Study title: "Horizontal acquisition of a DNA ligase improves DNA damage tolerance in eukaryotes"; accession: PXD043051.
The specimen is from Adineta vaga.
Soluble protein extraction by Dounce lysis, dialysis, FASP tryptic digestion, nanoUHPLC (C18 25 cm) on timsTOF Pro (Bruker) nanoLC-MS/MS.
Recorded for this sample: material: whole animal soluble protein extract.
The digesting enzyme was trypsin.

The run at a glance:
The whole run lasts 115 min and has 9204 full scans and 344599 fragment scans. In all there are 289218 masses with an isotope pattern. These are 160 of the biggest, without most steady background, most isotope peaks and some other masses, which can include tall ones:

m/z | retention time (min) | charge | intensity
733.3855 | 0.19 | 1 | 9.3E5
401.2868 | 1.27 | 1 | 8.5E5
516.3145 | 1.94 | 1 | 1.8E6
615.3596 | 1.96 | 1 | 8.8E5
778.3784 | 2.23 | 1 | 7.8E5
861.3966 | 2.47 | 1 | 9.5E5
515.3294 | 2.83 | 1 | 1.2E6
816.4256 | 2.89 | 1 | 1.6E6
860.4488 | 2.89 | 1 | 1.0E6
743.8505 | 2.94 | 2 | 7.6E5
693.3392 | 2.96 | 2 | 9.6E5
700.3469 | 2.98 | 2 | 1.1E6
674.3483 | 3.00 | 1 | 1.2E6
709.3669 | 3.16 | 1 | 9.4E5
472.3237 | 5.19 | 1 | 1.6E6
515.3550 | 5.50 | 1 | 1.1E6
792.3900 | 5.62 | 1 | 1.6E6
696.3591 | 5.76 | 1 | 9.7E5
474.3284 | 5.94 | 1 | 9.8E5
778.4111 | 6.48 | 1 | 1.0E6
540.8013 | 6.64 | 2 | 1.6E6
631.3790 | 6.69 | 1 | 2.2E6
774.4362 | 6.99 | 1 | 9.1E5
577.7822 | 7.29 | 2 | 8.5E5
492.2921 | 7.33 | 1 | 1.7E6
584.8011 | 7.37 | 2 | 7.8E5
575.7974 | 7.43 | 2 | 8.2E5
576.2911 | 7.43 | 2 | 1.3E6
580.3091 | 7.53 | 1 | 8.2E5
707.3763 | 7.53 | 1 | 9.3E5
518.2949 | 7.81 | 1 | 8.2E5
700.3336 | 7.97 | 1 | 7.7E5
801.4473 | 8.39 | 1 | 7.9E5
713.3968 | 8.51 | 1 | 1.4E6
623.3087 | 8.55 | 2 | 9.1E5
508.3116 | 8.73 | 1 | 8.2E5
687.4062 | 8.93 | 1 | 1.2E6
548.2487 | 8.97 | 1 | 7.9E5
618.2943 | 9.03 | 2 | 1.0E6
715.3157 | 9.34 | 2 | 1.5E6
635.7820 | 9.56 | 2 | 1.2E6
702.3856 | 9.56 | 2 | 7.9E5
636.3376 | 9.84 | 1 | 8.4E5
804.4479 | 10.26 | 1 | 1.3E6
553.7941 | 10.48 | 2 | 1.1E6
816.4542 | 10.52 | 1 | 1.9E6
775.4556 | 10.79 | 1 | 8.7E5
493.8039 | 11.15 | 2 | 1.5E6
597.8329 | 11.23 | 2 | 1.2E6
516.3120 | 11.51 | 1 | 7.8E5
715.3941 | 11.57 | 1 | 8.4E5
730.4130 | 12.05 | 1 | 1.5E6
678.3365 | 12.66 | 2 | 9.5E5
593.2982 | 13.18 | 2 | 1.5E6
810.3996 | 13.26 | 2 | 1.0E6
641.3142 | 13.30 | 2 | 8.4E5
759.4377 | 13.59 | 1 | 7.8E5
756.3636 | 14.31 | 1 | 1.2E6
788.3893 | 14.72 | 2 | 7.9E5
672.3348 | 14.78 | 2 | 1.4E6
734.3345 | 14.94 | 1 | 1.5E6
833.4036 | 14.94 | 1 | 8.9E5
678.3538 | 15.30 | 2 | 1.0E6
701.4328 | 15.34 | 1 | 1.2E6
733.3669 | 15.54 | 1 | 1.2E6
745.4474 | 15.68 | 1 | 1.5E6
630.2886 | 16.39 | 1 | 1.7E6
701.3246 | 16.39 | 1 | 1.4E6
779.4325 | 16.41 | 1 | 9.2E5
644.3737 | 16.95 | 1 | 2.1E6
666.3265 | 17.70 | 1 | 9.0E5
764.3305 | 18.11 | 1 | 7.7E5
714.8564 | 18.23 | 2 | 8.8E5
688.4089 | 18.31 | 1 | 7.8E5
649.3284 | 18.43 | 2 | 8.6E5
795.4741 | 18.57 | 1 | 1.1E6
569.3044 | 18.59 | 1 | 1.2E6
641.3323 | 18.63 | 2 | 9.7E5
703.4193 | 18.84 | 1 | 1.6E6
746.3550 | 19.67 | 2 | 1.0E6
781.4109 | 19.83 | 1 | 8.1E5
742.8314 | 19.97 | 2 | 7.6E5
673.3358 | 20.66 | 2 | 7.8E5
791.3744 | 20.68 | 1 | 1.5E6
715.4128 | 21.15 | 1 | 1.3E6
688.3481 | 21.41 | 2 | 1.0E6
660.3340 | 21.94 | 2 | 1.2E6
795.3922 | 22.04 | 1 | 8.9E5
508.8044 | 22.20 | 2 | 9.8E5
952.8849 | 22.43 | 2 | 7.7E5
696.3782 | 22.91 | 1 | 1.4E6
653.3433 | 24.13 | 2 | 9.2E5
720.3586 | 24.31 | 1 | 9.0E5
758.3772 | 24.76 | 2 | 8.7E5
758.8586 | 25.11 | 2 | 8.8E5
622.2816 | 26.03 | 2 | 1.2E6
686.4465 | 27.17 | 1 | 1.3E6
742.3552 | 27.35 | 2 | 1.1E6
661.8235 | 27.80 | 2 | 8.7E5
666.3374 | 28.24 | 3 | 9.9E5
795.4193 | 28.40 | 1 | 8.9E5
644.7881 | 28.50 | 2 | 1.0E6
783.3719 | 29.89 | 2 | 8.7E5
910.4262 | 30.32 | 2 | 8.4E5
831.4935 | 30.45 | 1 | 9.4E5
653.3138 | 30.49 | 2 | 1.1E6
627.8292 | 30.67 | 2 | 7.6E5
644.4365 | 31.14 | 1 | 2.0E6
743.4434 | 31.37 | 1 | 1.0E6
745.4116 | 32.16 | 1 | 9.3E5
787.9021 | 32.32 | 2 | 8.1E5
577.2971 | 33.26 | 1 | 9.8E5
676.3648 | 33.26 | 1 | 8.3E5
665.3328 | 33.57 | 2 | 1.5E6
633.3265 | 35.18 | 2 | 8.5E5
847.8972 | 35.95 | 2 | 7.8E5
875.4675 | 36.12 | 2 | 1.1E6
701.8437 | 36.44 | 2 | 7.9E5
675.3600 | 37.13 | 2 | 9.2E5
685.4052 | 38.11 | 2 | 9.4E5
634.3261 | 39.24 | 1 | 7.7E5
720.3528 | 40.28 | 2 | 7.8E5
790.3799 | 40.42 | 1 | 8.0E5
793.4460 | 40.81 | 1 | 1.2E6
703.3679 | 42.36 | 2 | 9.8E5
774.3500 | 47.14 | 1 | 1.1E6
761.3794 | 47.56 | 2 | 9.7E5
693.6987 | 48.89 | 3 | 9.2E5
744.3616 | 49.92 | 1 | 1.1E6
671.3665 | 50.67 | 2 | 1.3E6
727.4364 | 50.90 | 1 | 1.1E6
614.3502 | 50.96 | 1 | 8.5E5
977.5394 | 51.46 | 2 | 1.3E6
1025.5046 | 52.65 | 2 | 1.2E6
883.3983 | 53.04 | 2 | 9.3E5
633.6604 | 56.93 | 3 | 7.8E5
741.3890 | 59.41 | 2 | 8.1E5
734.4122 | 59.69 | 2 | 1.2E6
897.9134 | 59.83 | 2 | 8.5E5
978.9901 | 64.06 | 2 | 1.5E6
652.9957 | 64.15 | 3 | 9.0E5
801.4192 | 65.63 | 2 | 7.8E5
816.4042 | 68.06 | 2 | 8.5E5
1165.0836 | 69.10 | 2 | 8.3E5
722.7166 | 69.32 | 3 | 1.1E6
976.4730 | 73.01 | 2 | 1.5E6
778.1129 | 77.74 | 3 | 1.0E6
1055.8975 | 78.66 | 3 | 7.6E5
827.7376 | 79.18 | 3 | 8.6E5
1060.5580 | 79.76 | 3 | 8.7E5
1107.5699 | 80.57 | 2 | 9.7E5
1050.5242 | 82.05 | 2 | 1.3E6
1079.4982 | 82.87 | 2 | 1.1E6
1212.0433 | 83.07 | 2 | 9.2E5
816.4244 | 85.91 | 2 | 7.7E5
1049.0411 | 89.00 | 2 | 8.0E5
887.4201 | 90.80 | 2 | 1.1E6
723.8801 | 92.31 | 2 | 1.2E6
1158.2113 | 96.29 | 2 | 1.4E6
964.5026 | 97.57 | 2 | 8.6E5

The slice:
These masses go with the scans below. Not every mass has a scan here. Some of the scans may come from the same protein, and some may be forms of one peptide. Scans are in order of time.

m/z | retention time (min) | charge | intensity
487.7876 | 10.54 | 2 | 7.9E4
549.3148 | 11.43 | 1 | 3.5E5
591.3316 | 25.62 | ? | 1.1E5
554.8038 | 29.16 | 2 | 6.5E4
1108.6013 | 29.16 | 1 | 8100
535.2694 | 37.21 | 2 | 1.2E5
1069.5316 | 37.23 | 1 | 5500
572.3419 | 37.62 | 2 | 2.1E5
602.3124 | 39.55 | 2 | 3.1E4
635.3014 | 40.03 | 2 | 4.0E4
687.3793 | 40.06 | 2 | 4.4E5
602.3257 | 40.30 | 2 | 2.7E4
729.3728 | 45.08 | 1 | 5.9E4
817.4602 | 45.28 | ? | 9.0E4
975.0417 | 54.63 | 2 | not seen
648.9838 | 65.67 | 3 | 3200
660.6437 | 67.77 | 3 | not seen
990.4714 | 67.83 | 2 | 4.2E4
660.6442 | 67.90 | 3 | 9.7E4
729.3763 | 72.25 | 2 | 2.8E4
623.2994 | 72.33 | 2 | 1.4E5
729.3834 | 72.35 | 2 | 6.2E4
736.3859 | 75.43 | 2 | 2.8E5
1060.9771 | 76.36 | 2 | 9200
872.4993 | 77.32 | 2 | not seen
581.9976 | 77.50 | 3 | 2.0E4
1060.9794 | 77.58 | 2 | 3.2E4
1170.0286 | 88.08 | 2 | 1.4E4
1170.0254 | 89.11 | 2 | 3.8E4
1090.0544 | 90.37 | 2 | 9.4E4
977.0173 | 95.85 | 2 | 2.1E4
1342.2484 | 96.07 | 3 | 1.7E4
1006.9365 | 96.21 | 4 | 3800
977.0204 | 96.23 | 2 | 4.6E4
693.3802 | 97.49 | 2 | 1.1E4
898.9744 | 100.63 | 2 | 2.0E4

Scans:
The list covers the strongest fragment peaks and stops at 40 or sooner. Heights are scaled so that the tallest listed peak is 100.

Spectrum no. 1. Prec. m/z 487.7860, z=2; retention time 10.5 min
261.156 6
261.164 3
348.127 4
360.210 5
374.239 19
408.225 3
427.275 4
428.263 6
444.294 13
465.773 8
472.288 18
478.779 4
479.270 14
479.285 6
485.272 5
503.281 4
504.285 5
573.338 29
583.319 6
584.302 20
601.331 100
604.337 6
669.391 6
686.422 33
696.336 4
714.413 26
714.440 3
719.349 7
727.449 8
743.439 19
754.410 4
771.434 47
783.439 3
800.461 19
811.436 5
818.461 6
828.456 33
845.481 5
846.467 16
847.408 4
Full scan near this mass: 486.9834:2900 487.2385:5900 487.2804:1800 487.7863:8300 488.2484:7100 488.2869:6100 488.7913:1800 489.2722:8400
Call: RTTLELGGK
Estimated probability: 99%
Other candidates: nothing close
Source protein: Aldehyde dehydrogenase domain-containing protein (XAT740_LOCUS7971, A0A813ZLB1, Adineta ricciae)
Peaks accounted for: y3 (261.16) | y4 (374.24) | a4 (444.29) | b4 (472.29) | parent-H2O^2+ (478.78) | parent-NH3^2+ (479.27) | y5-H2O (485.27) | y5 (503.28) | a5 (573.34) | b5-H2O (583.32) | b5-NH3 (584.30) | b5 (601.33) | a6 (686.42) | b6 (714.41) | a7 (743.44) | b7-NH3 (754.41) | b7 (771.43) | a8 (800.46) | b8-NH3 (811.44) | y8 (818.46) | b8 (828.46)

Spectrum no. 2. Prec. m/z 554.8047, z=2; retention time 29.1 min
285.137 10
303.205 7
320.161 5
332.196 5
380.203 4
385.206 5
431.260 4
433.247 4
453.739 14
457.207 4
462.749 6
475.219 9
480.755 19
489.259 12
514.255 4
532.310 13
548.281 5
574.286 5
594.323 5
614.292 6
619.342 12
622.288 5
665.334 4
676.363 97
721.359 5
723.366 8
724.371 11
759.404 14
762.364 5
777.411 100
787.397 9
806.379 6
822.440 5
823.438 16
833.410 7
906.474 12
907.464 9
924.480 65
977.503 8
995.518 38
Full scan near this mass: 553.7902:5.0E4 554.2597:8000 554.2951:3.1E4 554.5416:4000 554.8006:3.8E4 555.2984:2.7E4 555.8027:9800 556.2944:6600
Call: IAFTGSTQVGK
Estimated probability: 99%
Other candidates: nothing close
Source protein: Aldehyde dehydrogenase domain-containing protein (XAT740_LOCUS7971, A0A813ZLB1, Adineta ricciae)
Peaks accounted for: y3 (303.21) | int AFT (320.16) | b3 (332.20) | y8-H2O^2+ (380.20) | y4 (431.26) | b4 (433.25) | y9-H2O^2+ (453.74) | y9^2+ (462.75) | y10-H2O^2+ (489.26) | y5 (532.31) | y6 (619.34) | y7 (676.36) | y8-H2O (759.40) | y8 (777.41) | y9-H2O (906.47) | y9-NH3 (907.46) | y9 (924.48) | y10-H2O (977.50) | y10 (995.52)

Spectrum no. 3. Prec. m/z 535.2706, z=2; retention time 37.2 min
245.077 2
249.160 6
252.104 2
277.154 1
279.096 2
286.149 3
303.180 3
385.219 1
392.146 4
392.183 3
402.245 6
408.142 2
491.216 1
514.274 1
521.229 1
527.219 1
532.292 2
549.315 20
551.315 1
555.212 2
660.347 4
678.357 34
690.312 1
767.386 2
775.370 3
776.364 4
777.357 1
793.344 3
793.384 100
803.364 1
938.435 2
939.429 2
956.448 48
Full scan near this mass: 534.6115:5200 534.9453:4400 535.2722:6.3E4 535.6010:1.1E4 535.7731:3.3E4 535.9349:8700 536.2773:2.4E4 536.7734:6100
Call: IYDEFVQR
Estimated probability: 99%
Other candidates: nothing close
Source protein: Aldehyde dehydrogenase domain-containing protein (XAT740_LOCUS7971, A0A813ZLB1, Adineta ricciae)
Peaks accounted for: int DE (245.08) | a2 (249.16) | b2 (277.15) | int YD (279.10) | y2-NH3 (286.15) | y2 (303.18) | y3-NH3 (385.22) | int DEF (392.15) | b3 (392.18) | y3 (402.25) | int YDE (408.14) | int DEFV (491.22) | b4 (521.23) | y4-NH3 (532.29) | y4 (549.32) | int YDEF (555.21) | y5-H2O (660.35) | y5 (678.36) | y6-H2O (775.37) | y6-NH3 (776.36) | y6 (793.38) | y7-H2O (938.44) | y7-NH3 (939.43) | y7 (956.45)

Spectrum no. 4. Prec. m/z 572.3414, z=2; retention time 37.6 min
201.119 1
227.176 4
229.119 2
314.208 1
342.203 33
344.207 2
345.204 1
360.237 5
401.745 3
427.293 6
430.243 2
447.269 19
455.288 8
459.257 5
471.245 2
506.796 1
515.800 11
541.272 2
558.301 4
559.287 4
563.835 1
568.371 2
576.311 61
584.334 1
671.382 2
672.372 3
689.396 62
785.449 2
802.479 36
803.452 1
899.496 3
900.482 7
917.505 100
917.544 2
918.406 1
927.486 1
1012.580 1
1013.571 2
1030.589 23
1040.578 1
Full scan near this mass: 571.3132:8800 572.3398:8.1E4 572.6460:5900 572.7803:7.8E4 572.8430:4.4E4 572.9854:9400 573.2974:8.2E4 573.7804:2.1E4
Call: no confident match

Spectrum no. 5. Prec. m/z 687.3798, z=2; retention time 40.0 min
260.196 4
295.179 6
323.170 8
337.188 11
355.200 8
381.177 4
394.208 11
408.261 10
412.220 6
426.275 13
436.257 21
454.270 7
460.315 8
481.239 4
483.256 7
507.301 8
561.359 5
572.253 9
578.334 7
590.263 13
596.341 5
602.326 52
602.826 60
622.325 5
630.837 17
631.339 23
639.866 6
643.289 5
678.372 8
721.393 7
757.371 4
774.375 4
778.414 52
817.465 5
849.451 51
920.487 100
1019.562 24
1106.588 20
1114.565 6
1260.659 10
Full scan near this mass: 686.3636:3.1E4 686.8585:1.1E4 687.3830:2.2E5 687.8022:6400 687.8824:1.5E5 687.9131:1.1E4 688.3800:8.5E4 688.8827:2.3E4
Call: IGPSVAAGC[+57.0215]TSIIK
Estimated probability: 99%
Other candidates: nothing close
Source protein: Aldehyde dehydrogenase domain-containing protein (XAT740_LOCUS7971, A0A813ZLB1, Adineta ricciae)
Peaks accounted for: y2 (260.20) | b4-H2O (337.19) | b4 (355.20) | a5 (426.28) | b5-H2O (436.26) | b5 (454.27) | y4 (460.32) | int PSVAAG (483.26) | b6-H2O (507.30) | y5 (561.36) | b7-H2O (578.33) | b7 (596.34) | y12^2+ (602.33) | y12^2+ isotope (602.83) | y13-NH3^2+ (622.33) | y13^2+ (630.84) | y13^2+ isotope (631.34) | parent-H2O^2+ (678.37) | y6 (721.39) | y7 (778.41) | y8 (849.45) | y9 (920.49) | y10 (1019.56) | y11 (1106.59) | b12 (1114.57) | y13 (1260.66)

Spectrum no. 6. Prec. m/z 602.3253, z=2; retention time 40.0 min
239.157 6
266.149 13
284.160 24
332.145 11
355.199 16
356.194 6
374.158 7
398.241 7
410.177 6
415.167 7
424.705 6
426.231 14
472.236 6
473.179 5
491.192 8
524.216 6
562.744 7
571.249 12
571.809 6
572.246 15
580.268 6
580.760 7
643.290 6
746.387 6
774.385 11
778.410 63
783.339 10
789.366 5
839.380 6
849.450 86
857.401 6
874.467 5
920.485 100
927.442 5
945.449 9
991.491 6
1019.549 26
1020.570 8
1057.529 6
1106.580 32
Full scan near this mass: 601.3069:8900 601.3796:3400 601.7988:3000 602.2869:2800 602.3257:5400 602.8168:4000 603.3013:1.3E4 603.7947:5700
Against scan 5, this peptide measures about 170.11 Da lighter. The peaks in common include scan 5's y7, y8, y9, y10 and y11. Moved by the same mass: scan 5's b5 to 284.16 (b3 here), b7 to 426.23 (b5 here).
Call: PSVAAGC[+57.0215]TSIIK
Estimated probability: 99%
Other candidates: nothing close
Source protein: Aldehyde dehydrogenase domain-containing protein (XAT740_LOCUS7971, A0A813ZLB1, Adineta ricciae)
Peaks accounted for: b3-H2O (266.15) | b3 (284.16) | b4 (355.20) | a5 (398.24) | b5 (426.23) | b7 (643.29) | y7 (778.41) | y8 (849.45) | y9 (920.49) | y10 (1019.55) | b11 (1057.53) | y11 (1106.58)

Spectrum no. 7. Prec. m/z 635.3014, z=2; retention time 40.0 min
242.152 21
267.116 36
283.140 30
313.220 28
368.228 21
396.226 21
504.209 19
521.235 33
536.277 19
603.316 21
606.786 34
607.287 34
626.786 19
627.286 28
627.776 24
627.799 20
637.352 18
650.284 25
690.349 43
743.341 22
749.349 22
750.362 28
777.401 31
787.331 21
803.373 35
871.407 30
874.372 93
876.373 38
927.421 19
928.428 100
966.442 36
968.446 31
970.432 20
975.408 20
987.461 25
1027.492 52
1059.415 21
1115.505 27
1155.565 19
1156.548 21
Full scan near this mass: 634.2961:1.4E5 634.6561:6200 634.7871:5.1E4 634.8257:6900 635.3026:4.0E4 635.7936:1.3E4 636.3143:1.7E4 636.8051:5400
Call: GPQISHEQMDK
Estimated probability: 99%
Other candidates: nothing close
Source protein: Aldehyde dehydrogenase domain-containing protein (XAT740_LOCUS7971, A0A813ZLB1, Adineta ricciae)
Peaks accounted for: b3 (283.14) | a4 (368.23) | b4 (396.23) | y4-NH3 (504.21) | y4 (521.24) | y10^2+ (606.79) | y10^2+ isotope (607.29) | parent-NH3^2+ (626.79) | parent-NH3^2+ isotope (627.29) | y5 (650.28) | b7 (749.35) | y6 (787.33) | y7 (874.37) | y8-NH3 (970.43) | y8 (987.46) | y9 (1115.51)

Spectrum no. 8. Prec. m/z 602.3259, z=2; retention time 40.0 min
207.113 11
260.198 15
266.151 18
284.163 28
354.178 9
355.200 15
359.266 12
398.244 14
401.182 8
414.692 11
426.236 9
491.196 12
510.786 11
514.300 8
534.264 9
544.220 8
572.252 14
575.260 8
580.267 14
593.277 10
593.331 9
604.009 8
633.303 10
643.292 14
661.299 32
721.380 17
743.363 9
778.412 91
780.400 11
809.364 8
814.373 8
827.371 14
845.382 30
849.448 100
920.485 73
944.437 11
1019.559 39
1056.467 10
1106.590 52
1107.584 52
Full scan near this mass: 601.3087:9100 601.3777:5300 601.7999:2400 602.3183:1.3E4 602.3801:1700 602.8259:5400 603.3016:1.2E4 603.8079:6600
Same precursor as scan 6 and at about the same time. Shared peaks include scan 6's b4, b5, b7, y7, y8, y9, y10 and y11.
Call: PSVAAGC[+57.0215]TSIIK
Estimated probability: 99%
Other candidates: nothing close
Source protein: Aldehyde dehydrogenase domain-containing protein (XAT740_LOCUS7971, A0A813ZLB1, Adineta ricciae)
Peaks accounted for: y2 (260.20) | b3-H2O (266.15) | b3 (284.16) | b4 (355.20) | a5 (398.24) | b5 (426.24) | b7 (643.29) | y6 (721.38) | y7 (778.41) | y8 (849.45) | y9 (920.49) | b10 (944.44) | y10 (1019.56) | y11 (1106.59) | y11 isotope (1107.58)

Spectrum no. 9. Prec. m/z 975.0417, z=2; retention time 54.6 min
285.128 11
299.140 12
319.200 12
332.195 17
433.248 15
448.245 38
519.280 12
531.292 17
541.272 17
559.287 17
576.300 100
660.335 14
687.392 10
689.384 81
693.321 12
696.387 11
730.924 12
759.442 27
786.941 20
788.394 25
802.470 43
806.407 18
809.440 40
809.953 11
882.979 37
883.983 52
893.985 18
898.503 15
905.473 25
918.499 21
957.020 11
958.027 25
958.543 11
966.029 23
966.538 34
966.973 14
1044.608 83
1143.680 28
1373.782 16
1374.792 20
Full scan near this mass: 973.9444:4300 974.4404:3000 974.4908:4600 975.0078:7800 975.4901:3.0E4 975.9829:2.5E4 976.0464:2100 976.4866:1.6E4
Relative to scan 2, the neutral mass is about 840.47 Da heavier. Recurring here: that scan's b3 and b4. Moved by the same mass, divided by the ion's charge: scan 2's y3 to 1143.68 (y11 here), y9^2+ to 882.98 (y17^2+ here).
Call: IAFTGSTQVGK[+57.0215]IIGAETAK
Estimated probability: 75%
Other candidates: anything else - 25%
Source protein: Aldehyde dehydrogenase domain-containing protein (XAT740_LOCUS7971, A0A813ZLB1, Adineta ricciae), if the peptide is right
Peaks accounted for: y3 (319.20) | b3 (332.20) | b4 (433.25) | y4 (448.25) | y5 (519.28) | b6-H2O (559.29) | y6 (576.30) | b7-H2O (660.34) | b13^2+ (687.39) | y7 (689.38) | b8-H2O (788.39) | y8 (802.47) | b8 (806.41) | y16^2+ (809.44) | y17^2+ (882.98) | b9 (905.47) | y18^2+ (918.50) | parent-H2O^2+ (966.03) | parent-NH3^2+ (966.54) | y10 (1044.61) | y11 (1143.68) | b13 (1373.78) | b13 isotope (1374.79)

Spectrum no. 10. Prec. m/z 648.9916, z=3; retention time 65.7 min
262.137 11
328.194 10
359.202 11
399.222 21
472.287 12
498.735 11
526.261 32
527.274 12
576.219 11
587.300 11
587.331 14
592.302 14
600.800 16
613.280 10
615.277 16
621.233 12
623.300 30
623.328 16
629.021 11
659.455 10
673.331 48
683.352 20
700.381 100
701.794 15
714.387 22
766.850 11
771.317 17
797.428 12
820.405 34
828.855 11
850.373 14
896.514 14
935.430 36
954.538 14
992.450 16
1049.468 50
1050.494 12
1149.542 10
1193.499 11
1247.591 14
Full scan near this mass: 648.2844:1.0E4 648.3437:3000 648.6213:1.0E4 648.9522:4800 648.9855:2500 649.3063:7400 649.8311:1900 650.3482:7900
Call: MNGK[+57.0215]VLPVGGDFFSYTR
Estimated probability: 55%
Other candidates: [+57.0215]-MNGKVLPVGGDFFSYTR - 15%; anything else - 30%
Source protein: Aldehyde dehydrogenase domain-containing protein (XAT740_LOCUS7971, A0A813ZLB1, Adineta ricciae), if the peptide is right
Fragments explained for the first candidate: b7^2+ (399.22) | y4 (526.26) | b5 (587.30) | y11^2+ (623.30) | y5 (673.33) | b6-NH3 (683.35) | b6 (700.38) | b7 (797.43) | y6 (820.41) | b8 (896.51) | y7 (935.43) | y8 (992.45) | y9 (1049.47)

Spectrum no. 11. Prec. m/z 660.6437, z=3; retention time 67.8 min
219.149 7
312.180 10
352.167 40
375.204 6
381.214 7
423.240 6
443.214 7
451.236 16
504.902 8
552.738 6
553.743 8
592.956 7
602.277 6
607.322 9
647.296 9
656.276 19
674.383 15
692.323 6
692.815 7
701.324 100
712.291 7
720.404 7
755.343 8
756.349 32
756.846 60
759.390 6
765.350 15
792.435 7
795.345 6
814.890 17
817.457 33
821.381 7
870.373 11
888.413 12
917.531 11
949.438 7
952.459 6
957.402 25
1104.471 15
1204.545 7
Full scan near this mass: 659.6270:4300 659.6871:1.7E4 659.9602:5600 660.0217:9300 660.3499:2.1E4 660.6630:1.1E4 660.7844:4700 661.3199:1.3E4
Call: GFFVQPTVFSDVNDN[+0.9840]HR
Estimated probability: 55%
Other candidates: GFFVQPTVFSDVN[+0.9840]DNHR - 40%
Source protein: Aldehyde dehydrogenase domain-containing protein (XAT740_LOCUS7971, A0A813ZLB1, Adineta ricciae)
Fragments explained for the first candidate: y2 (312.18) | b3 (352.17) | int FVQ (375.20) | a4 (423.24) | b4 (451.24) | y9^2+ (552.74) | y10^2+ (602.28) | y5 (656.28) | y12-H2O^2+ (692.32) | y12-NH3^2+ (692.82) | y12^2+ (701.32) | y6 (755.34) | y13-H2O^2+ (756.35) | y13-NH3^2+ (756.85) | b7-H2O (759.39) | y13^2+ (765.35) | y14^2+ (814.89) | y7 (870.37) | y15^2+ (888.41) | y8 (957.40) | y9 (1104.47)

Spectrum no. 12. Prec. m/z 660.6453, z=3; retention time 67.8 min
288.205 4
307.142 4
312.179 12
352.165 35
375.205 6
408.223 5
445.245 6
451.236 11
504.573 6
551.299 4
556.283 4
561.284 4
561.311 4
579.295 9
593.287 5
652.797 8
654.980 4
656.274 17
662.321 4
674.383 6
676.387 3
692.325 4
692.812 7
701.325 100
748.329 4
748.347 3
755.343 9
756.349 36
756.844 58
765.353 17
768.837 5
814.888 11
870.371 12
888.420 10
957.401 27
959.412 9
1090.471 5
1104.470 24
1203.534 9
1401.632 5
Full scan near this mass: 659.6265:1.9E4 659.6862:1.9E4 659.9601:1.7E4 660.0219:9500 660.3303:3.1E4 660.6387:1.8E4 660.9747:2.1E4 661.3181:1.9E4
Call: GFFVQPTVFSDVNDN[+0.9840]HR
Estimated probability: 80%
Other candidates: GFFVQPTVFSDVN[+0.9840]DNHR - 15%
Source protein: Aldehyde dehydrogenase domain-containing protein (XAT740_LOCUS7971, A0A813ZLB1, Adineta ricciae)
Fragments explained for the first candidate: y2 (312.18) | b3 (352.17) | int FVQ (375.21) | int PTVF (445.25) | b4 (451.24) | a5 (551.30) | b5-H2O (561.28) | b5 (579.30) | y11^2+ (652.80) | y5 (656.27) | y12-H2O^2+ (692.33) | y12-NH3^2+ (692.81) | y12^2+ (701.33) | y6 (755.34) | y13-H2O^2+ (756.35) | y13-NH3^2+ (756.84) | y13^2+ (765.35) | y14^2+ (814.89) | y7 (870.37) | y15^2+ (888.42) | y8 (957.40) | y9 (1104.47) | y10 (1203.53) | y12 (1401.63)

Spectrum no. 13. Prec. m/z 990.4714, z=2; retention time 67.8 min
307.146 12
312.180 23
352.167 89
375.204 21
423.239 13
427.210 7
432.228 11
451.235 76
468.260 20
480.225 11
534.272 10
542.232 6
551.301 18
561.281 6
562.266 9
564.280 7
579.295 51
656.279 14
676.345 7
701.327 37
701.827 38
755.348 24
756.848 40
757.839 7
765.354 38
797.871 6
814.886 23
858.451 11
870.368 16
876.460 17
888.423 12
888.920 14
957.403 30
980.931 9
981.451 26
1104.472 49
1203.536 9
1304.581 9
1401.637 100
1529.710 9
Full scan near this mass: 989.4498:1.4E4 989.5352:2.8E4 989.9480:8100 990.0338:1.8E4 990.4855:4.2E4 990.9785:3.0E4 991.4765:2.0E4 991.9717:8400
Call: GFFVQPTVFSDVNDN[+0.9840]HR
Estimated probability: 98%
Other candidates: nothing close
Source protein: Aldehyde dehydrogenase domain-containing protein (XAT740_LOCUS7971, A0A813ZLB1, Adineta ricciae)
Peaks accounted for: y2 (312.18) | b3 (352.17) | int FVQ (375.20) | a4 (423.24) | y3 (427.21) | b4 (451.24) | y4 (542.23) | a5 (551.30) | b5-H2O (561.28) | b5-NH3 (562.27) | b5 (579.30) | y5 (656.28) | b6 (676.35) | y12^2+ (701.33) | y12^2+ isotope (701.83) | y6 (755.35) | y13-NH3^2+ (756.85) | y13^2+ (765.35) | y14^2+ (814.89) | b8-H2O (858.45) | y7 (870.37) | b8 (876.46) | y15^2+ (888.42) | y15^2+ isotope (888.92) | y8 (957.40) | parent-H2O^2+ (981.45) | y9 (1104.47) | y10 (1203.54) | y11 (1304.58) | y12 (1401.64) | y13 (1529.71)

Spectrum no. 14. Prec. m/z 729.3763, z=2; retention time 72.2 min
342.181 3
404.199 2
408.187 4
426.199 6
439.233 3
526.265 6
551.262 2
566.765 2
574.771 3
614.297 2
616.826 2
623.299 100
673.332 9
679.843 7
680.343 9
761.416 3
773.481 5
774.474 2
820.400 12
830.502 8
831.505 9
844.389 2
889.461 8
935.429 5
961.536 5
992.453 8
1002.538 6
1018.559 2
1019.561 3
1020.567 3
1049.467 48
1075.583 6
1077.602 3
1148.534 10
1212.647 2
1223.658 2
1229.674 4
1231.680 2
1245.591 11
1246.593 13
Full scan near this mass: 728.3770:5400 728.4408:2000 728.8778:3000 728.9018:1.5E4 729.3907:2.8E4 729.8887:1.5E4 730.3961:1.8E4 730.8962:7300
Call: VLPVGGDFFSYTR
Estimated probability: 99%
Other candidates: nothing close
Source protein: Aldehyde dehydrogenase domain-containing protein (XAT740_LOCUS7971, A0A813ZLB1, Adineta ricciae)
Peaks accounted for: int PVGGD (426.20) | y3 (439.23) | y4 (526.27) | y10^2+ (574.77) | y11-H2O^2+ (614.30) | y11^2+ (623.30) | y5 (673.33) | y12^2+ (679.84) | y12^2+ isotope (680.34) | y6 (820.40) | y7 (935.43) | y8 (992.45) | y9 (1049.47) | y10 (1148.53) | y11 (1245.59) | y11 isotope (1246.59)
Likely co-fragmented peptide: VQNLIELVC[+57.0215]NVR [z=2] - b3 (342.18) | y7 (889.46) | y8 (1002.54) | y10 (1229.67)

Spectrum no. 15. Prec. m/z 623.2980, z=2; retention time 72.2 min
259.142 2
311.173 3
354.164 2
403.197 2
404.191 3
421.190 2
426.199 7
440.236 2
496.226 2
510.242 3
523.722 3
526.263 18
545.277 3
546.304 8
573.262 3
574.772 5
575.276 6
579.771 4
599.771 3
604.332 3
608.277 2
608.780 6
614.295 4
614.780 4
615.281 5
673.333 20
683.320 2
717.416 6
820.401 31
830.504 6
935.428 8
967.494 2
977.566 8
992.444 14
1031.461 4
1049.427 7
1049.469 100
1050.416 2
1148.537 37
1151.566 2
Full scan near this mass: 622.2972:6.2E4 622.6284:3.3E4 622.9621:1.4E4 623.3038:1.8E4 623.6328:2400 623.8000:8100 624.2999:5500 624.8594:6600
Compared with scan 14, this peptide measures about 212.16 Da lighter. The peaks in common include that scan's y4, y5, y6, y7, y8, y9, y10 and y10^2+.
Call: PVGGDFFSYTR
Estimated probability: 99%
Other candidates: nothing close
Source protein: Aldehyde dehydrogenase domain-containing protein (XAT740_LOCUS7971, A0A813ZLB1, Adineta ricciae)
Peaks accounted for: y2-NH3 (259.14) | b4 (311.17) | b5 (426.20) | y4 (526.26) | b6 (573.26) | y10^2+ (574.77) | y10^2+ isotope (575.28) | parent-H2O^2+ (614.30) | y5 (673.33) | y6 (820.40) | y7 (935.43) | y8 (992.44) | y9-H2O (1031.46) | y9 (1049.47) | y10 (1148.54)

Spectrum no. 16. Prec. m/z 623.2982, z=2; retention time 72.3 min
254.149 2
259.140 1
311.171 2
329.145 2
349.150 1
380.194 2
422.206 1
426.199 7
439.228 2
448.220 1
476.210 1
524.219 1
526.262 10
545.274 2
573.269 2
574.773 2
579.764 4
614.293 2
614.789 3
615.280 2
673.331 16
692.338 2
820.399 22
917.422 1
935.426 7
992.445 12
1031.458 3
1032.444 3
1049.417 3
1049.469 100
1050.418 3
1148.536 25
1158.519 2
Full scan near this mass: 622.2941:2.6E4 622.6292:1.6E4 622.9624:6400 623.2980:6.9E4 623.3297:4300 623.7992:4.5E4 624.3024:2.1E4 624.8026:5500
Same precursor as scan 15 and at about the same time. Recurring here: that scan's y4, y5, y6, y7, y8, y9, y10 and y10^2+.
Call: PVGGDFFSYTR
Estimated probability: 99%
Other candidates: nothing close
Source protein: Aldehyde dehydrogenase domain-containing protein (XAT740_LOCUS7971, A0A813ZLB1, Adineta ricciae)
Peaks accounted for: b3 (254.15) | y2-NH3 (259.14) | b4 (311.17) | int VGGD (329.15) | y3-NH3 (422.21) | b5 (426.20) | y3 (439.23) | y4 (526.26) | a6 (545.27) | b6 (573.27) | y10^2+ (574.77) | parent-H2O^2+ (614.29) | parent-NH3^2+ (614.79) | y5 (673.33) | y6 (820.40) | y7-H2O (917.42) | y7 (935.43) | y8 (992.45) | y9-H2O (1031.46) | y9-NH3 (1032.44) | y9 (1049.47) | y10 (1148.54)

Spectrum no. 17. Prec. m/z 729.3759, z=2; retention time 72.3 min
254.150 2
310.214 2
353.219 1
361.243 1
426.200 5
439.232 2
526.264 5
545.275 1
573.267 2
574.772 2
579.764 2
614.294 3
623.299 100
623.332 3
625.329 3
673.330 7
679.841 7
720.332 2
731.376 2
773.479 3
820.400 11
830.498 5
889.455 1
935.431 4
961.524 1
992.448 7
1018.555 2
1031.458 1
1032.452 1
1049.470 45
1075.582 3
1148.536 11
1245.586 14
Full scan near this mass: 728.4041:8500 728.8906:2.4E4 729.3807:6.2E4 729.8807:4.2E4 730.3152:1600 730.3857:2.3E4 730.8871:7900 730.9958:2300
The same precursor as scan 14 and at about the same time. Recurring here: that scan's y7, y8, y9, y10, y10^2+, y11, y11^2+ and y12^2+.
Call: VLPVGGDFFSYTR
Estimated probability: 99%
Other candidates: nothing close
Source protein: Aldehyde dehydrogenase domain-containing protein (XAT740_LOCUS7971, A0A813ZLB1, Adineta ricciae)
Peaks accounted for: int PVG (254.15) | b3 (310.21) | int PVGGD (426.20) | y3 (439.23) | y4 (526.26) | int PVGGDF (573.27) | y10^2+ (574.77) | y11-H2O^2+ (614.29) | y11^2+ (623.30) | y5 (673.33) | y12^2+ (679.84) | y6 (820.40) | y7 (935.43) | y8 (992.45) | y9-H2O (1031.46) | y9-NH3 (1032.45) | y9 (1049.47) | y10 (1148.54) | y11 (1245.59)

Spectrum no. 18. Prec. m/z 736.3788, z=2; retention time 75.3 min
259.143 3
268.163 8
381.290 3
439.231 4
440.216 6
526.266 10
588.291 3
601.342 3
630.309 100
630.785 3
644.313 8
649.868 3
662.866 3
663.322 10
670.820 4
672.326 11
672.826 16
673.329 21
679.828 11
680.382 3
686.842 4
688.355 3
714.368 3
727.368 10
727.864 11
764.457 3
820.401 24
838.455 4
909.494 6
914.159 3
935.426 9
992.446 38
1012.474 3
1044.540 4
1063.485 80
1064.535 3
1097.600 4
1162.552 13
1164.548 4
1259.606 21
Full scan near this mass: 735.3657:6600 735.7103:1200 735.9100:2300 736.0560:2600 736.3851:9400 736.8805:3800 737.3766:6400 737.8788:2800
Call: unidentified

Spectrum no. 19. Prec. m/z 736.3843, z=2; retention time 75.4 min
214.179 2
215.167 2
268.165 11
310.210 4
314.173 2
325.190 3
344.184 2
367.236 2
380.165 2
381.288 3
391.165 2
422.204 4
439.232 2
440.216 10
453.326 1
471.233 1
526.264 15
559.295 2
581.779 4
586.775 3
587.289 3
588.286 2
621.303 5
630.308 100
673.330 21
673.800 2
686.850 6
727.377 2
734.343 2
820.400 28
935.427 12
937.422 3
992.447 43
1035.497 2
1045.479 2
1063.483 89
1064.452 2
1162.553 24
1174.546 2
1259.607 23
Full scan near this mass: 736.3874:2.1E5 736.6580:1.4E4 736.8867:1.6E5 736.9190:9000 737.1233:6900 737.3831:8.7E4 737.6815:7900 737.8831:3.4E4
Call: no confident match

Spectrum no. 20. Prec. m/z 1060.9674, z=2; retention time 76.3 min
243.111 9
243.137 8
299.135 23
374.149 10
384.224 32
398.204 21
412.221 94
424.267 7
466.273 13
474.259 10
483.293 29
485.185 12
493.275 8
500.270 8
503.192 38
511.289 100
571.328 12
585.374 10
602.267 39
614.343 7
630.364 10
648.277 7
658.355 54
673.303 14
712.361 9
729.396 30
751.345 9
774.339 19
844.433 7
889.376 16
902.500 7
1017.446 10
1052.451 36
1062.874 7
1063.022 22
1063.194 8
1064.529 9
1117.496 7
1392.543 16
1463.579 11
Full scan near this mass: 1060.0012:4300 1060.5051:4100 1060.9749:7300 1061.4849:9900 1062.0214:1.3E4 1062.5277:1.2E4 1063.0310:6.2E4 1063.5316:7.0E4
Call: SPNIVFADC[+57.0215]DLDTAVEMSH
Estimated probability: 99%
Other candidates: nothing close
Source protein: Aldehyde dehydrogenase domain-containing protein (XAT740_LOCUS7971, A0A813ZLB1, Adineta ricciae)
Peaks accounted for: y2 (243.11) | b3 (299.14) | y3 (374.15) | a4 (384.22) | b4 (412.22) | a5 (483.29) | y4-H2O (485.19) | b5-H2O (493.28) | y4 (503.19) | b5 (511.29) | int PNIVF (571.33) | y5 (602.27) | a6 (630.36) | b6 (658.36) | y6 (673.30) | b7-NH3 (712.36) | b7 (729.40) | y7 (774.34) | b8 (844.43) | y8 (889.38) | y18^2+ (1017.45) | parent-NH3^2+ (1052.45) | y10 (1117.50) | y12 (1392.54) | y13 (1463.58)

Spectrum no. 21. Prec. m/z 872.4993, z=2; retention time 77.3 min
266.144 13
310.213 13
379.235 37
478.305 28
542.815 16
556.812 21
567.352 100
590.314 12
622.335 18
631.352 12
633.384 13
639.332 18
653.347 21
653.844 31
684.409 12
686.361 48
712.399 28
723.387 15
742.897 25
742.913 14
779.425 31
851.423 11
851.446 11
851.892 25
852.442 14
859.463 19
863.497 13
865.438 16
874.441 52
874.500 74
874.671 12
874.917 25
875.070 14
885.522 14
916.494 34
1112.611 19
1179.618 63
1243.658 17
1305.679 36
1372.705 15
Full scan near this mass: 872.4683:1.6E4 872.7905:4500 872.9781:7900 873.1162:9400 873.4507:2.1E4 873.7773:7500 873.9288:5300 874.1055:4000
Call: IAREEIFGPVMQILK
Estimated probability: 99%
Other candidates: nothing close
Source protein: Aldehyde dehydrogenase domain-containing protein (XAT740_LOCUS7971, A0A813ZLB1, Adineta ricciae)
Peaks accounted for: b10^2+ (556.81) | b11^2+ (622.34) | a6 (684.41) | b12^2+ (686.36) | b6 (712.40) | b13^2+ (742.90) | b7 (859.46) | parent-H2O^2+ (863.50) | y8 (885.52) | b8 (916.49) | b10 (1112.61) | b11 (1243.66)

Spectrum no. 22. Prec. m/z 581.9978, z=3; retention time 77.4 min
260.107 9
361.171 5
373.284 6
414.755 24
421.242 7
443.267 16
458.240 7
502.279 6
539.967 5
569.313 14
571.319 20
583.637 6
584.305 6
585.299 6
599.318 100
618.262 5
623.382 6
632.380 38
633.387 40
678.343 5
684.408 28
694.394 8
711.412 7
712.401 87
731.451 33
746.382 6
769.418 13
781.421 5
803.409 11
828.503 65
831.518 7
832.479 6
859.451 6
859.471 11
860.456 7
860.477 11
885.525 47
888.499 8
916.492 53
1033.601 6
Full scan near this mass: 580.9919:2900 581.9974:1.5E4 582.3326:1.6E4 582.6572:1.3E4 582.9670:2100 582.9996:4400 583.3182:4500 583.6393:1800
Same neutral mass as scan 21, at another charge and at about the same time. Recurring here: that scan's b6, b7, b8 and y8.
Call: IAREEIFGPVMQILK
Estimated probability: 99%
Other candidates: nothing close
Source protein: Aldehyde dehydrogenase domain-containing protein (XAT740_LOCUS7971, A0A813ZLB1, Adineta ricciae)
Peaks accounted for: int MQ (260.11) | y3 (373.28) | y7^2+ (414.76) | y8^2+ (443.27) | int PVMQI (569.31) | a5 (571.32) | b5 (599.32) | y5 (632.38) | a6 (684.41) | b6-H2O (694.39) | b6 (712.40) | y6 (731.45) | y7 (828.50) | b7 (859.47) | b7 isotope (860.48) | y8 (885.53) | a8 (888.50) | b8 (916.49)

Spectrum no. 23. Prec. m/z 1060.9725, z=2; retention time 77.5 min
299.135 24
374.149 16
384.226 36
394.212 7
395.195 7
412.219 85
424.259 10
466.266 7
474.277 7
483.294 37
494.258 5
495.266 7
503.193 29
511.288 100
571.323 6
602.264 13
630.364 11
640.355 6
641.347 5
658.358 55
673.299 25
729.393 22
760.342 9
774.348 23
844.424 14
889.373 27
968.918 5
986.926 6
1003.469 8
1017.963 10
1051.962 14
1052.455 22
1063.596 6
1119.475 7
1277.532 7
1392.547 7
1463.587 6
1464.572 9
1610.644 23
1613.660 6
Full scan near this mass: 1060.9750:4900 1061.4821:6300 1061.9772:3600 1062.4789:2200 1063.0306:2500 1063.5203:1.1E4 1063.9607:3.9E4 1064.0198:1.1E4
Same precursor as scan 20. Recurring here: that scan's y3, y4, y5, y6, y7, y8, y12 and y13.
Call: SPNIVFADC[+57.0215]DLDTAVEMSH
Estimated probability: 99%
Other candidates: nothing close
Source protein: Aldehyde dehydrogenase domain-containing protein (XAT740_LOCUS7971, A0A813ZLB1, Adineta ricciae)
Peaks accounted for: b3 (299.14) | y3 (374.15) | a4 (384.23) | b4-H2O (394.21) | b4-NH3 (395.20) | b4 (412.22) | int PNIV (424.26) | a5 (483.29) | b5-NH3 (494.26) | y4 (503.19) | b5 (511.29) | int PNIVF (571.32) | y5 (602.26) | a6 (630.36) | b6-H2O (640.36) | b6 (658.36) | y6 (673.30) | b7 (729.39) | y7 (774.35) | b8 (844.42) | y8 (889.37) | y17^2+ (968.92) | parent-H2O^2+ (1051.96) | parent-NH3^2+ (1052.46) | b10 (1119.48) | y11 (1277.53) | y12 (1392.55) | y13 (1463.59) | y14 (1610.64)

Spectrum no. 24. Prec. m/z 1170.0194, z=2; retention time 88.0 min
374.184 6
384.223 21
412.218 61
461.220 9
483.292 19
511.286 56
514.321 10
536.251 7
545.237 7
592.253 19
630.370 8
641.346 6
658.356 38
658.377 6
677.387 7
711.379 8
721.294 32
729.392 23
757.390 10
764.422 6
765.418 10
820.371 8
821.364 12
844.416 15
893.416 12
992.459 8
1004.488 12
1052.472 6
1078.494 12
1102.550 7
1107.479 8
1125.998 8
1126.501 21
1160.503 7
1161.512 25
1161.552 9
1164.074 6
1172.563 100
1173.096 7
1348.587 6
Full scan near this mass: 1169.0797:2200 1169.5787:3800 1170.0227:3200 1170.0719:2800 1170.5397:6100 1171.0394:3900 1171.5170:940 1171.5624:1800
Against scan 23, the neutral mass is about 218.09 Da heavier. Shared peaks include scan 23's b4, b5, b6, b7 and b8. Moved by the same mass: that scan's y3 to 592.25 (y5 here), y4 to 721.29 (y6 here), y5 to 820.37 (y7 here), y7 to 992.46 (y9 here), y8 to 1107.48 (y10 here).
Call: SPNIVFADC[+57.0215]DLDTAVEMSHFA
Estimated probability: 99%
Other candidates: nothing close
Source protein: Aldehyde dehydrogenase domain-containing protein (XAT740_LOCUS7971, A0A813ZLB1, Adineta ricciae)
Peaks accounted for: y3 (374.18) | a4 (384.22) | b4 (412.22) | y4 (461.22) | a5 (483.29) | b5 (511.29) | y10-H2O^2+ (545.24) | y5 (592.25) | b6 (658.36) | b7-H2O (711.38) | y6 (721.29) | b7 (729.39) | y7 (820.37) | b8 (844.42) | y9 (992.46) | y10 (1107.48) | y20^2+ (1126.50) | parent-NH3^2+ (1161.51)

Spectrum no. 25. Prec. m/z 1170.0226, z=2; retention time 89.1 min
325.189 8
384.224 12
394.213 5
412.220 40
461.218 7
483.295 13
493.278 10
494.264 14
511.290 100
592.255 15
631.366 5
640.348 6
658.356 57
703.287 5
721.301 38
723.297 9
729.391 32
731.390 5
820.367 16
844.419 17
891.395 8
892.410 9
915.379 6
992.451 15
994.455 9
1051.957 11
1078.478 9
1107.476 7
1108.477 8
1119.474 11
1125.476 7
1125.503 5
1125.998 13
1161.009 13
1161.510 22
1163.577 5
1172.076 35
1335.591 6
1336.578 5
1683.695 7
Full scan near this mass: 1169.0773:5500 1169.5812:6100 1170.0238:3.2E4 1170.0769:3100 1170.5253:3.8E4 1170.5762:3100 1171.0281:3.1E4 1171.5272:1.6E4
Same precursor as scan 24. Recurring here: scan 24's b7, b8, y4, y5, y6, y7, y9 and y10.
Call: SPNIVFADC[+57.0215]DLDTAVEMSHFA
Estimated probability: 99%
Other candidates: nothing close
Source protein: Aldehyde dehydrogenase domain-containing protein (XAT740_LOCUS7971, A0A813ZLB1, Adineta ricciae)
Peaks accounted for: int PNI (325.19) | a4 (384.22) | b4-H2O (394.21) | b4 (412.22) | y4 (461.22) | a5 (483.30) | b5-H2O (493.28) | b5-NH3 (494.26) | b5 (511.29) | y5 (592.26) | b6-H2O (640.35) | b6 (658.36) | y6-H2O (703.29) | y6 (721.30) | b7 (729.39) | y7 (820.37) | b8 (844.42) | y8 (891.40) | y9 (992.45) | b19^2+ (1051.96) | y10 (1107.48) | y10 isotope (1108.48) | b10 (1119.47) | b20^2+ (1125.50) | b20^2+ isotope (1126.00) | parent-H2O^2+ (1161.01) | parent-NH3^2+ (1161.51) | y12 (1335.59)

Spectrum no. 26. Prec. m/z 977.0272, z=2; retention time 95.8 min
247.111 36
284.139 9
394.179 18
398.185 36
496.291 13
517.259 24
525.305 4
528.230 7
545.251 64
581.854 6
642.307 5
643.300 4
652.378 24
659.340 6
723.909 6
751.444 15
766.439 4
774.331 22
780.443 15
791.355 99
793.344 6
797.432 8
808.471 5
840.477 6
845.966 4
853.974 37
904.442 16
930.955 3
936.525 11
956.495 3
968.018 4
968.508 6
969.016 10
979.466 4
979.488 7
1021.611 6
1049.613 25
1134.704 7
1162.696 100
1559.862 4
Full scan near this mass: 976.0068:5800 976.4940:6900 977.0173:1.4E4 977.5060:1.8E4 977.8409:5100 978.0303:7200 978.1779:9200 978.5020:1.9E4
Call: REPIGVVGQIIPWNFPM
Estimated probability: 99%
Other candidates: nothing close
Source protein: Aldehyde dehydrogenase domain-containing protein (XAT740_LOCUS7971, A0A813ZLB1, Adineta ricciae)
Peaks accounted for: y2 (247.11) | int PW (284.14) | y3 (394.18) | int PWN (398.19) | b4 (496.29) | b10^2+ (525.31) | int PWNF (545.25) | b11^2+ (581.85) | int PWNFP (642.31) | b6 (652.38) | b7 (751.44) | y6-NH3 (774.33) | b14^2+ (780.44) | y6 (791.36) | b8 (808.47) | b15^2+ (853.97) | y7 (904.44) | b9 (936.53) | parent-H2O^2+ (968.02) | parent-NH3^2+ (968.51) | parent-NH3^2+ isotope (969.02) | a10 (1021.61) | b10 (1049.61) | a11 (1134.70) | b11 (1162.70) | b14 (1559.86)

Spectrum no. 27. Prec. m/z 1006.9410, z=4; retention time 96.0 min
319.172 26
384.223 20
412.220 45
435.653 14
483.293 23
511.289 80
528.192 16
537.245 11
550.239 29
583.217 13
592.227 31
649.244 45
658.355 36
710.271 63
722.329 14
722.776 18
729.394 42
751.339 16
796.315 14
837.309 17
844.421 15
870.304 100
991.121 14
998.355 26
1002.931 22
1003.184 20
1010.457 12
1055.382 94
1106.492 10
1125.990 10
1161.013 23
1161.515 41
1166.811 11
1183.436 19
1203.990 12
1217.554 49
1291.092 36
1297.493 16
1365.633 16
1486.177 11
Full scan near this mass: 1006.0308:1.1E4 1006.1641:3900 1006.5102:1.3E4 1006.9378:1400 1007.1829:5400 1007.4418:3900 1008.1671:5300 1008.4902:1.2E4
Relative to scan 25, the neutral mass is about 1685.70 Da heavier. Shared peaks include scan 25's b4, b5, b6, b7 and b8.
Call: SPNIVFADC[+57.0215]DLDTAVEMSHFALFFNQGQC[+57.0215]C[+57.0215]C[+57.0215]AGSR
Estimated probability: 99%
Other candidates: nothing close
Source protein: Aldehyde dehydrogenase domain-containing protein (XAT740_LOCUS7971, A0A813ZLB1, Adineta ricciae)
Peaks accounted for: y3 (319.17) | a4 (384.22) | b4 (412.22) | y7^2+ (435.65) | a5 (483.29) | b5 (511.29) | y9^2+ (528.19) | int FFNQ (537.25) | y5 (550.24) | y10-H2O^2+ (583.22) | y10^2+ (592.23) | y11^2+ (649.24) | b6 (658.36) | y6 (710.27) | y12^2+ (722.78) | b7 (729.39) | y13^2+ (796.32) | b8 (844.42) | y7 (870.30) | y8 (998.36) | y9 (1055.38) | b21^2+ (1161.01) | b21^2+ isotope (1161.52) | y10 (1183.44) | y20^2+ (1203.99) | b22^2+ (1217.55) | b23^2+ (1291.09) | y11 (1297.49)

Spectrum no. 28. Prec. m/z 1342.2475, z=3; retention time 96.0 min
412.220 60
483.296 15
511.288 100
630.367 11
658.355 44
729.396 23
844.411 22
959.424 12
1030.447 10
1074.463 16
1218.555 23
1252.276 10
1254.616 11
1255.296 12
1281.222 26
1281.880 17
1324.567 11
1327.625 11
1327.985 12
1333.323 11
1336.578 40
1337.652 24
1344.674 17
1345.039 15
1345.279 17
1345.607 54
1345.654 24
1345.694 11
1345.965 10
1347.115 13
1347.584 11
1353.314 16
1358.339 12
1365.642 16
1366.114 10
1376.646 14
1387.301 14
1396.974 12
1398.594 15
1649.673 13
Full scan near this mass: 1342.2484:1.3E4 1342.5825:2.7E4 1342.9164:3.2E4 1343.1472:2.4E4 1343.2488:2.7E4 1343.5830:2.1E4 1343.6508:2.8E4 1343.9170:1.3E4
Same neutral mass as scan 27, in a different charge state and at about the same time. Recurring here: scan 27's b4, b5, b6, b7 and b8.
Call: SPNIVFADC[+57.0215]DLDTAVEMSHFALFFNQGQC[+57.0215]C[+57.0215]C[+57.0215]AGSR
Estimated probability: 50%
Other candidates: PSNIVFADC[+57.0215]DLDTAVEMSHFALFFNQGQC[+57.0215]C[+57.0215]C[+57.0215]AGSR - 10%; anything else - 40%
Source protein: Aldehyde dehydrogenase domain-containing protein (XAT740_LOCUS7971, A0A813ZLB1, Adineta ricciae), if the peptide is right
Fragments explained for the first candidate: b4 (412.22) | a5 (483.30) | b5 (511.29) | b6 (658.36) | b7 (729.40) | b8 (844.41) | y17^2+ (1030.45) | parent-NH3^3+ (1336.58) | b12 (1347.58)

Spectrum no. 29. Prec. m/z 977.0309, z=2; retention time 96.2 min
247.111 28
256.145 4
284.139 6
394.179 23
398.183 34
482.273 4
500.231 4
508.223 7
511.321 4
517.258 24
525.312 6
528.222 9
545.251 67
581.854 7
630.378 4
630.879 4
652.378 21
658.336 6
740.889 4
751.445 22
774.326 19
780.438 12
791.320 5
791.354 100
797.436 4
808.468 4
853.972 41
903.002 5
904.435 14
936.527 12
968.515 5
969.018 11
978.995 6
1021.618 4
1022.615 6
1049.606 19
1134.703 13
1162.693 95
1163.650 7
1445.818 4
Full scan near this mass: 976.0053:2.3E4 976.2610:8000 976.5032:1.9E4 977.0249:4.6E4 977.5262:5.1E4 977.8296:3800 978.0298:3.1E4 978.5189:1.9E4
The same precursor as scan 26 and at about the same time. The peaks in common include scan 26's b11, b11^2+, b14^2+, b15^2+, y2, y3, y6 and y7.
Call: REPIGVVGQIIPWNFPM
Estimated probability: 99%
Other candidates: nothing close
Source protein: Aldehyde dehydrogenase domain-containing protein (XAT740_LOCUS7971, A0A813ZLB1, Adineta ricciae)
Peaks accounted for: y2 (247.11) | int PW-CO (256.15) | int PW (284.14) | y3 (394.18) | int PWN (398.18) | y4 (508.22) | b10^2+ (525.31) | int PWNF (545.25) | b11^2+ (581.85) | b12^2+ (630.38) | b12^2+ isotope (630.88) | b6 (652.38) | b7 (751.45) | y6-NH3 (774.33) | b14^2+ (780.44) | y6 (791.35) | b8 (808.47) | b15^2+ (853.97) | y7 (904.44) | b9 (936.53) | parent-NH3^2+ (968.52) | parent-NH3^2+ isotope (969.02) | a10 (1021.62) | b10 (1049.61) | a11 (1134.70) | b11 (1162.69) | b13 (1445.82)

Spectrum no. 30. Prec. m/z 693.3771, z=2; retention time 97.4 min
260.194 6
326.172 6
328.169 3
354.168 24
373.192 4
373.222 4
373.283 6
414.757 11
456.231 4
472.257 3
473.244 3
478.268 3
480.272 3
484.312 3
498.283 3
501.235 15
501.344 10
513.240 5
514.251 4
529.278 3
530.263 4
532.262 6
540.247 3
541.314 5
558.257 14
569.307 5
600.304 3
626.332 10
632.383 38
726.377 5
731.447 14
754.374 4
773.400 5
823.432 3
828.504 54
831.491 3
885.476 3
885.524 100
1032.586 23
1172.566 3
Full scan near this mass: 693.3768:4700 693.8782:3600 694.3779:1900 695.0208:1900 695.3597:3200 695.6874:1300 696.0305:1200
Relative to scan 22, this peptide measures about 358.23 Da lighter. Recurring here: scan 22's y3, y5, y6, y7, y7^2+ and y8. Moved by the same mass: that scan's b6 to 354.17 (b3 here), b7 to 501.24 (b4 here), b8 to 558.26 (b5 here).
Call: [-18.0106]-EEIFGPVMQILK
Estimated probability: 75%
Other candidates: anything else - 25%
Source protein: Aldehyde dehydrogenase domain-containing protein (XAT740_LOCUS7971, A0A813ZLB1, Adineta ricciae), if the peptide is right
Peaks accounted for: y2 (260.19) | a3 (326.17) | int PVM (328.17) | b3 (354.17) | int MQI (373.19) | y3 (373.28) | y7^2+ (414.76) | int PVMQ (456.23) | int VMQI (472.26) | a4 (473.24) | y4-NH3 (484.31) | b4 (501.24) | y4 (501.34) | a5 (530.26) | b5-H2O (540.25) | b5 (558.26) | y5 (632.38) | y6 (731.45) | b7 (754.37) | y7 (828.50) | y8 (885.52) | y9 (1032.59)

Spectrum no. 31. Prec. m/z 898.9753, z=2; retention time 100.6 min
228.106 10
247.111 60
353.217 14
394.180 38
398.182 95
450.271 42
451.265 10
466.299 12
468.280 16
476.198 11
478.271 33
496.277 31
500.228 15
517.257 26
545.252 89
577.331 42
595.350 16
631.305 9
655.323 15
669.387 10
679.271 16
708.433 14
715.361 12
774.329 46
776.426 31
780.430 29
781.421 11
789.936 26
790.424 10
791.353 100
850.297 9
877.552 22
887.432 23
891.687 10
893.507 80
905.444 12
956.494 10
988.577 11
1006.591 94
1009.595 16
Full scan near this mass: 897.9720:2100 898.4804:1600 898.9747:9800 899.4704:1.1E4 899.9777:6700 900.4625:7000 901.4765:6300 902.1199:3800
Against scan 26, this peptide measures about 156.10 Da lighter. Shared peaks include that scan's y2, y3 and y6. Moved by the same mass: that scan's b6 to 496.28 (b5 here), b7 to 595.35 (b6 here), b9 to 780.43 (b8 here), b10 to 893.51 (b9 here), b11 to 1006.59 (b10 here).
Call: EPIGVVGQIIPWNFPM
Estimated probability: 90%
Other candidates: nothing close
Source protein: Aldehyde dehydrogenase domain-containing protein (XAT740_LOCUS7971, A0A813ZLB1, Adineta ricciae)
Peaks accounted for: y2 (247.11) | y3 (394.18) | int PWN (398.18) | int PIGVV (466.30) | a5 (468.28) | b5-H2O (478.27) | b5 (496.28) | int PWNF (545.25) | b6-H2O (577.33) | b6 (595.35) | y6-NH3 (774.33) | b8 (780.43) | y6 (791.35) | b9 (893.51) | b10-H2O (988.58) | b10 (1006.59)

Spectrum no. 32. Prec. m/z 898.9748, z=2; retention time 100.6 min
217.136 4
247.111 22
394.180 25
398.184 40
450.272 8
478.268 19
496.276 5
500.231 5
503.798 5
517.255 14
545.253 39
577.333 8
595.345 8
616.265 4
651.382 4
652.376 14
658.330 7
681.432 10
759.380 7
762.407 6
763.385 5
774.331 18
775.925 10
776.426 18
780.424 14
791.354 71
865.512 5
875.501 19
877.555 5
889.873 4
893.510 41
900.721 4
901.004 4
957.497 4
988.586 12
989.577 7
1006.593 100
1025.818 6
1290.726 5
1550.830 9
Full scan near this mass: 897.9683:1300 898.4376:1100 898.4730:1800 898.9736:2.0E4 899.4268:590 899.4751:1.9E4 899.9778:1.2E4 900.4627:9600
The same precursor as scan 31 and at about the same time. The peaks in common include scan 31's b5, b6, b8, b9, b10, y2, y3 and y6.
Call: EPIGVVGQIIPWNFPM
Estimated probability: 99%
Other candidates: nothing close
Source protein: Aldehyde dehydrogenase domain-containing protein (XAT740_LOCUS7971, A0A813ZLB1, Adineta ricciae)
Peaks accounted for: y2 (247.11) | y3 (394.18) | int PWN (398.18) | b5-H2O (478.27) | b5 (496.28) | int PWNF (545.25) | b6-H2O (577.33) | b6 (595.35) | y6-NH3 (774.33) | b8 (780.42) | y6 (791.35) | a9 (865.51) | b9-H2O (875.50) | b9 (893.51) | b10-H2O (988.59) | b10 (1006.59) | b14 (1550.83)

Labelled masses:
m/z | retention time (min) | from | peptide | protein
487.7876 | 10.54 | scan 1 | RTTLELGGK | Aldehyde dehydrogenase domain-containing protein (A0A813ZLB1)
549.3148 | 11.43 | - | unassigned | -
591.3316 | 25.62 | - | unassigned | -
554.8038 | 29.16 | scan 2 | IAFTGSTQVGK | Aldehyde dehydrogenase domain-containing protein (A0A813ZLB1)
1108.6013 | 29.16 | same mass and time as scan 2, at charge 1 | IAFTGSTQVGK | Aldehyde dehydrogenase domain-containing protein (A0A813ZLB1)
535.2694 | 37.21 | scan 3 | IYDEFVQR | Aldehyde dehydrogenase domain-containing protein (A0A813ZLB1)
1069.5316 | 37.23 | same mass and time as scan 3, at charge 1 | IYDEFVQR | Aldehyde dehydrogenase domain-containing protein (A0A813ZLB1)
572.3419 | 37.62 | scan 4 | unassigned | -
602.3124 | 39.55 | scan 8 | PSVAAGC[+57.0215]TSIIK | Aldehyde dehydrogenase domain-containing protein (A0A813ZLB1)
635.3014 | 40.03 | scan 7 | GPQISHEQMDK | Aldehyde dehydrogenase domain-containing protein (A0A813ZLB1)
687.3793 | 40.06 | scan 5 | IGPSVAAGC[+57.0215]TSIIK | Aldehyde dehydrogenase domain-containing protein (A0A813ZLB1)
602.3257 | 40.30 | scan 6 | PSVAAGC[+57.0215]TSIIK | Aldehyde dehydrogenase domain-containing protein (A0A813ZLB1)
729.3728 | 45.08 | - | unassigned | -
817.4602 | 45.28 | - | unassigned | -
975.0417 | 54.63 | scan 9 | IAFTGSTQVGK[+57.0215]IIGAETAK (uncertain) | Aldehyde dehydrogenase domain-containing protein (A0A813ZLB1), if the peptide is right
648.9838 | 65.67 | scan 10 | MNGK[+57.0215]VLPVGGDFFSYTR (uncertain) | Aldehyde dehydrogenase domain-containing protein (A0A813ZLB1), if the peptide is right
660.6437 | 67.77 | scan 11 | GFFVQPTVFSDVNDN[+0.9840]HR (site uncertain) | Aldehyde dehydrogenase domain-containing protein (A0A813ZLB1)
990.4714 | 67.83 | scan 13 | GFFVQPTVFSDVNDN[+0.9840]HR | Aldehyde dehydrogenase domain-containing protein (A0A813ZLB1)
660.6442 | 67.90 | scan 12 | GFFVQPTVFSDVNDN[+0.9840]HR (site uncertain) | Aldehyde dehydrogenase domain-containing protein (A0A813ZLB1)
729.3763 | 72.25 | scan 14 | VLPVGGDFFSYTR | Aldehyde dehydrogenase domain-containing protein (A0A813ZLB1)
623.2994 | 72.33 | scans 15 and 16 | PVGGDFFSYTR | Aldehyde dehydrogenase domain-containing protein (A0A813ZLB1)
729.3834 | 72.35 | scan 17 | VLPVGGDFFSYTR | Aldehyde dehydrogenase domain-containing protein (A0A813ZLB1)
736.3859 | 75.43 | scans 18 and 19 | unassigned | -
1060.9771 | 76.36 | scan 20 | SPNIVFADC[+57.0215]DLDTAVEMSH | Aldehyde dehydrogenase domain-containing protein (A0A813ZLB1)
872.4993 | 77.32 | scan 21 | IAREEIFGPVMQILK | Aldehyde dehydrogenase domain-containing protein (A0A813ZLB1)
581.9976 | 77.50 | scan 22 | IAREEIFGPVMQILK | Aldehyde dehydrogenase domain-containing protein (A0A813ZLB1)
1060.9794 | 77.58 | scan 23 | SPNIVFADC[+57.0215]DLDTAVEMSH | Aldehyde dehydrogenase domain-containing protein (A0A813ZLB1)
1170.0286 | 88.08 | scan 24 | SPNIVFADC[+57.0215]DLDTAVEMSHFA | Aldehyde dehydrogenase domain-containing protein (A0A813ZLB1)
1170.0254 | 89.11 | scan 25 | SPNIVFADC[+57.0215]DLDTAVEMSHFA | Aldehyde dehydrogenase domain-containing protein (A0A813ZLB1)
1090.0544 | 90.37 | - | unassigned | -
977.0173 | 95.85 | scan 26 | REPIGVVGQIIPWNFPM | Aldehyde dehydrogenase domain-containing protein (A0A813ZLB1)
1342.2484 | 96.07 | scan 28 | SPNIVFADC[+57.0215]DLDTAVEMSHFALFFNQGQC[+57.0215]C[+57.0215]C[+57.0215]AGSR (uncertain) | Aldehyde dehydrogenase domain-containing protein (A0A813ZLB1), if the peptide is right
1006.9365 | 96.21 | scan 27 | SPNIVFADC[+57.0215]DLDTAVEMSHFALFFNQGQC[+57.0215]C[+57.0215]C[+57.0215]AGSR | Aldehyde dehydrogenase domain-containing protein (A0A813ZLB1)
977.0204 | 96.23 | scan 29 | REPIGVVGQIIPWNFPM | Aldehyde dehydrogenase domain-containing protein (A0A813ZLB1)
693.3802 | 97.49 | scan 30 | [-18.0106]-EEIFGPVMQILK (uncertain) | Aldehyde dehydrogenase domain-containing protein (A0A813ZLB1), if the peptide is right
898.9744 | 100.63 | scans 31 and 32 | EPIGVVGQIIPWNFPM | Aldehyde dehydrogenase domain-containing protein (A0A813ZLB1)

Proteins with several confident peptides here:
- Scans 1, 2, 3, 5, 6, 7, 8, 11, 12, 13, 14, 15, 16, 17, 20, 21, 22, 23, 24, 25, 26, 27, 29, 31 and 32: 15 peptides of Aldehyde dehydrogenase domain-containing protein (XAT740_LOCUS7971, A0A813ZLB1, Adineta ricciae). These scans cover residues 164-193, 200-213, 262-272, 284-327, 334-341, 362-372 and 398-429 of its 520 residues. Scans 9, 10, 28 and 30 may belong here too.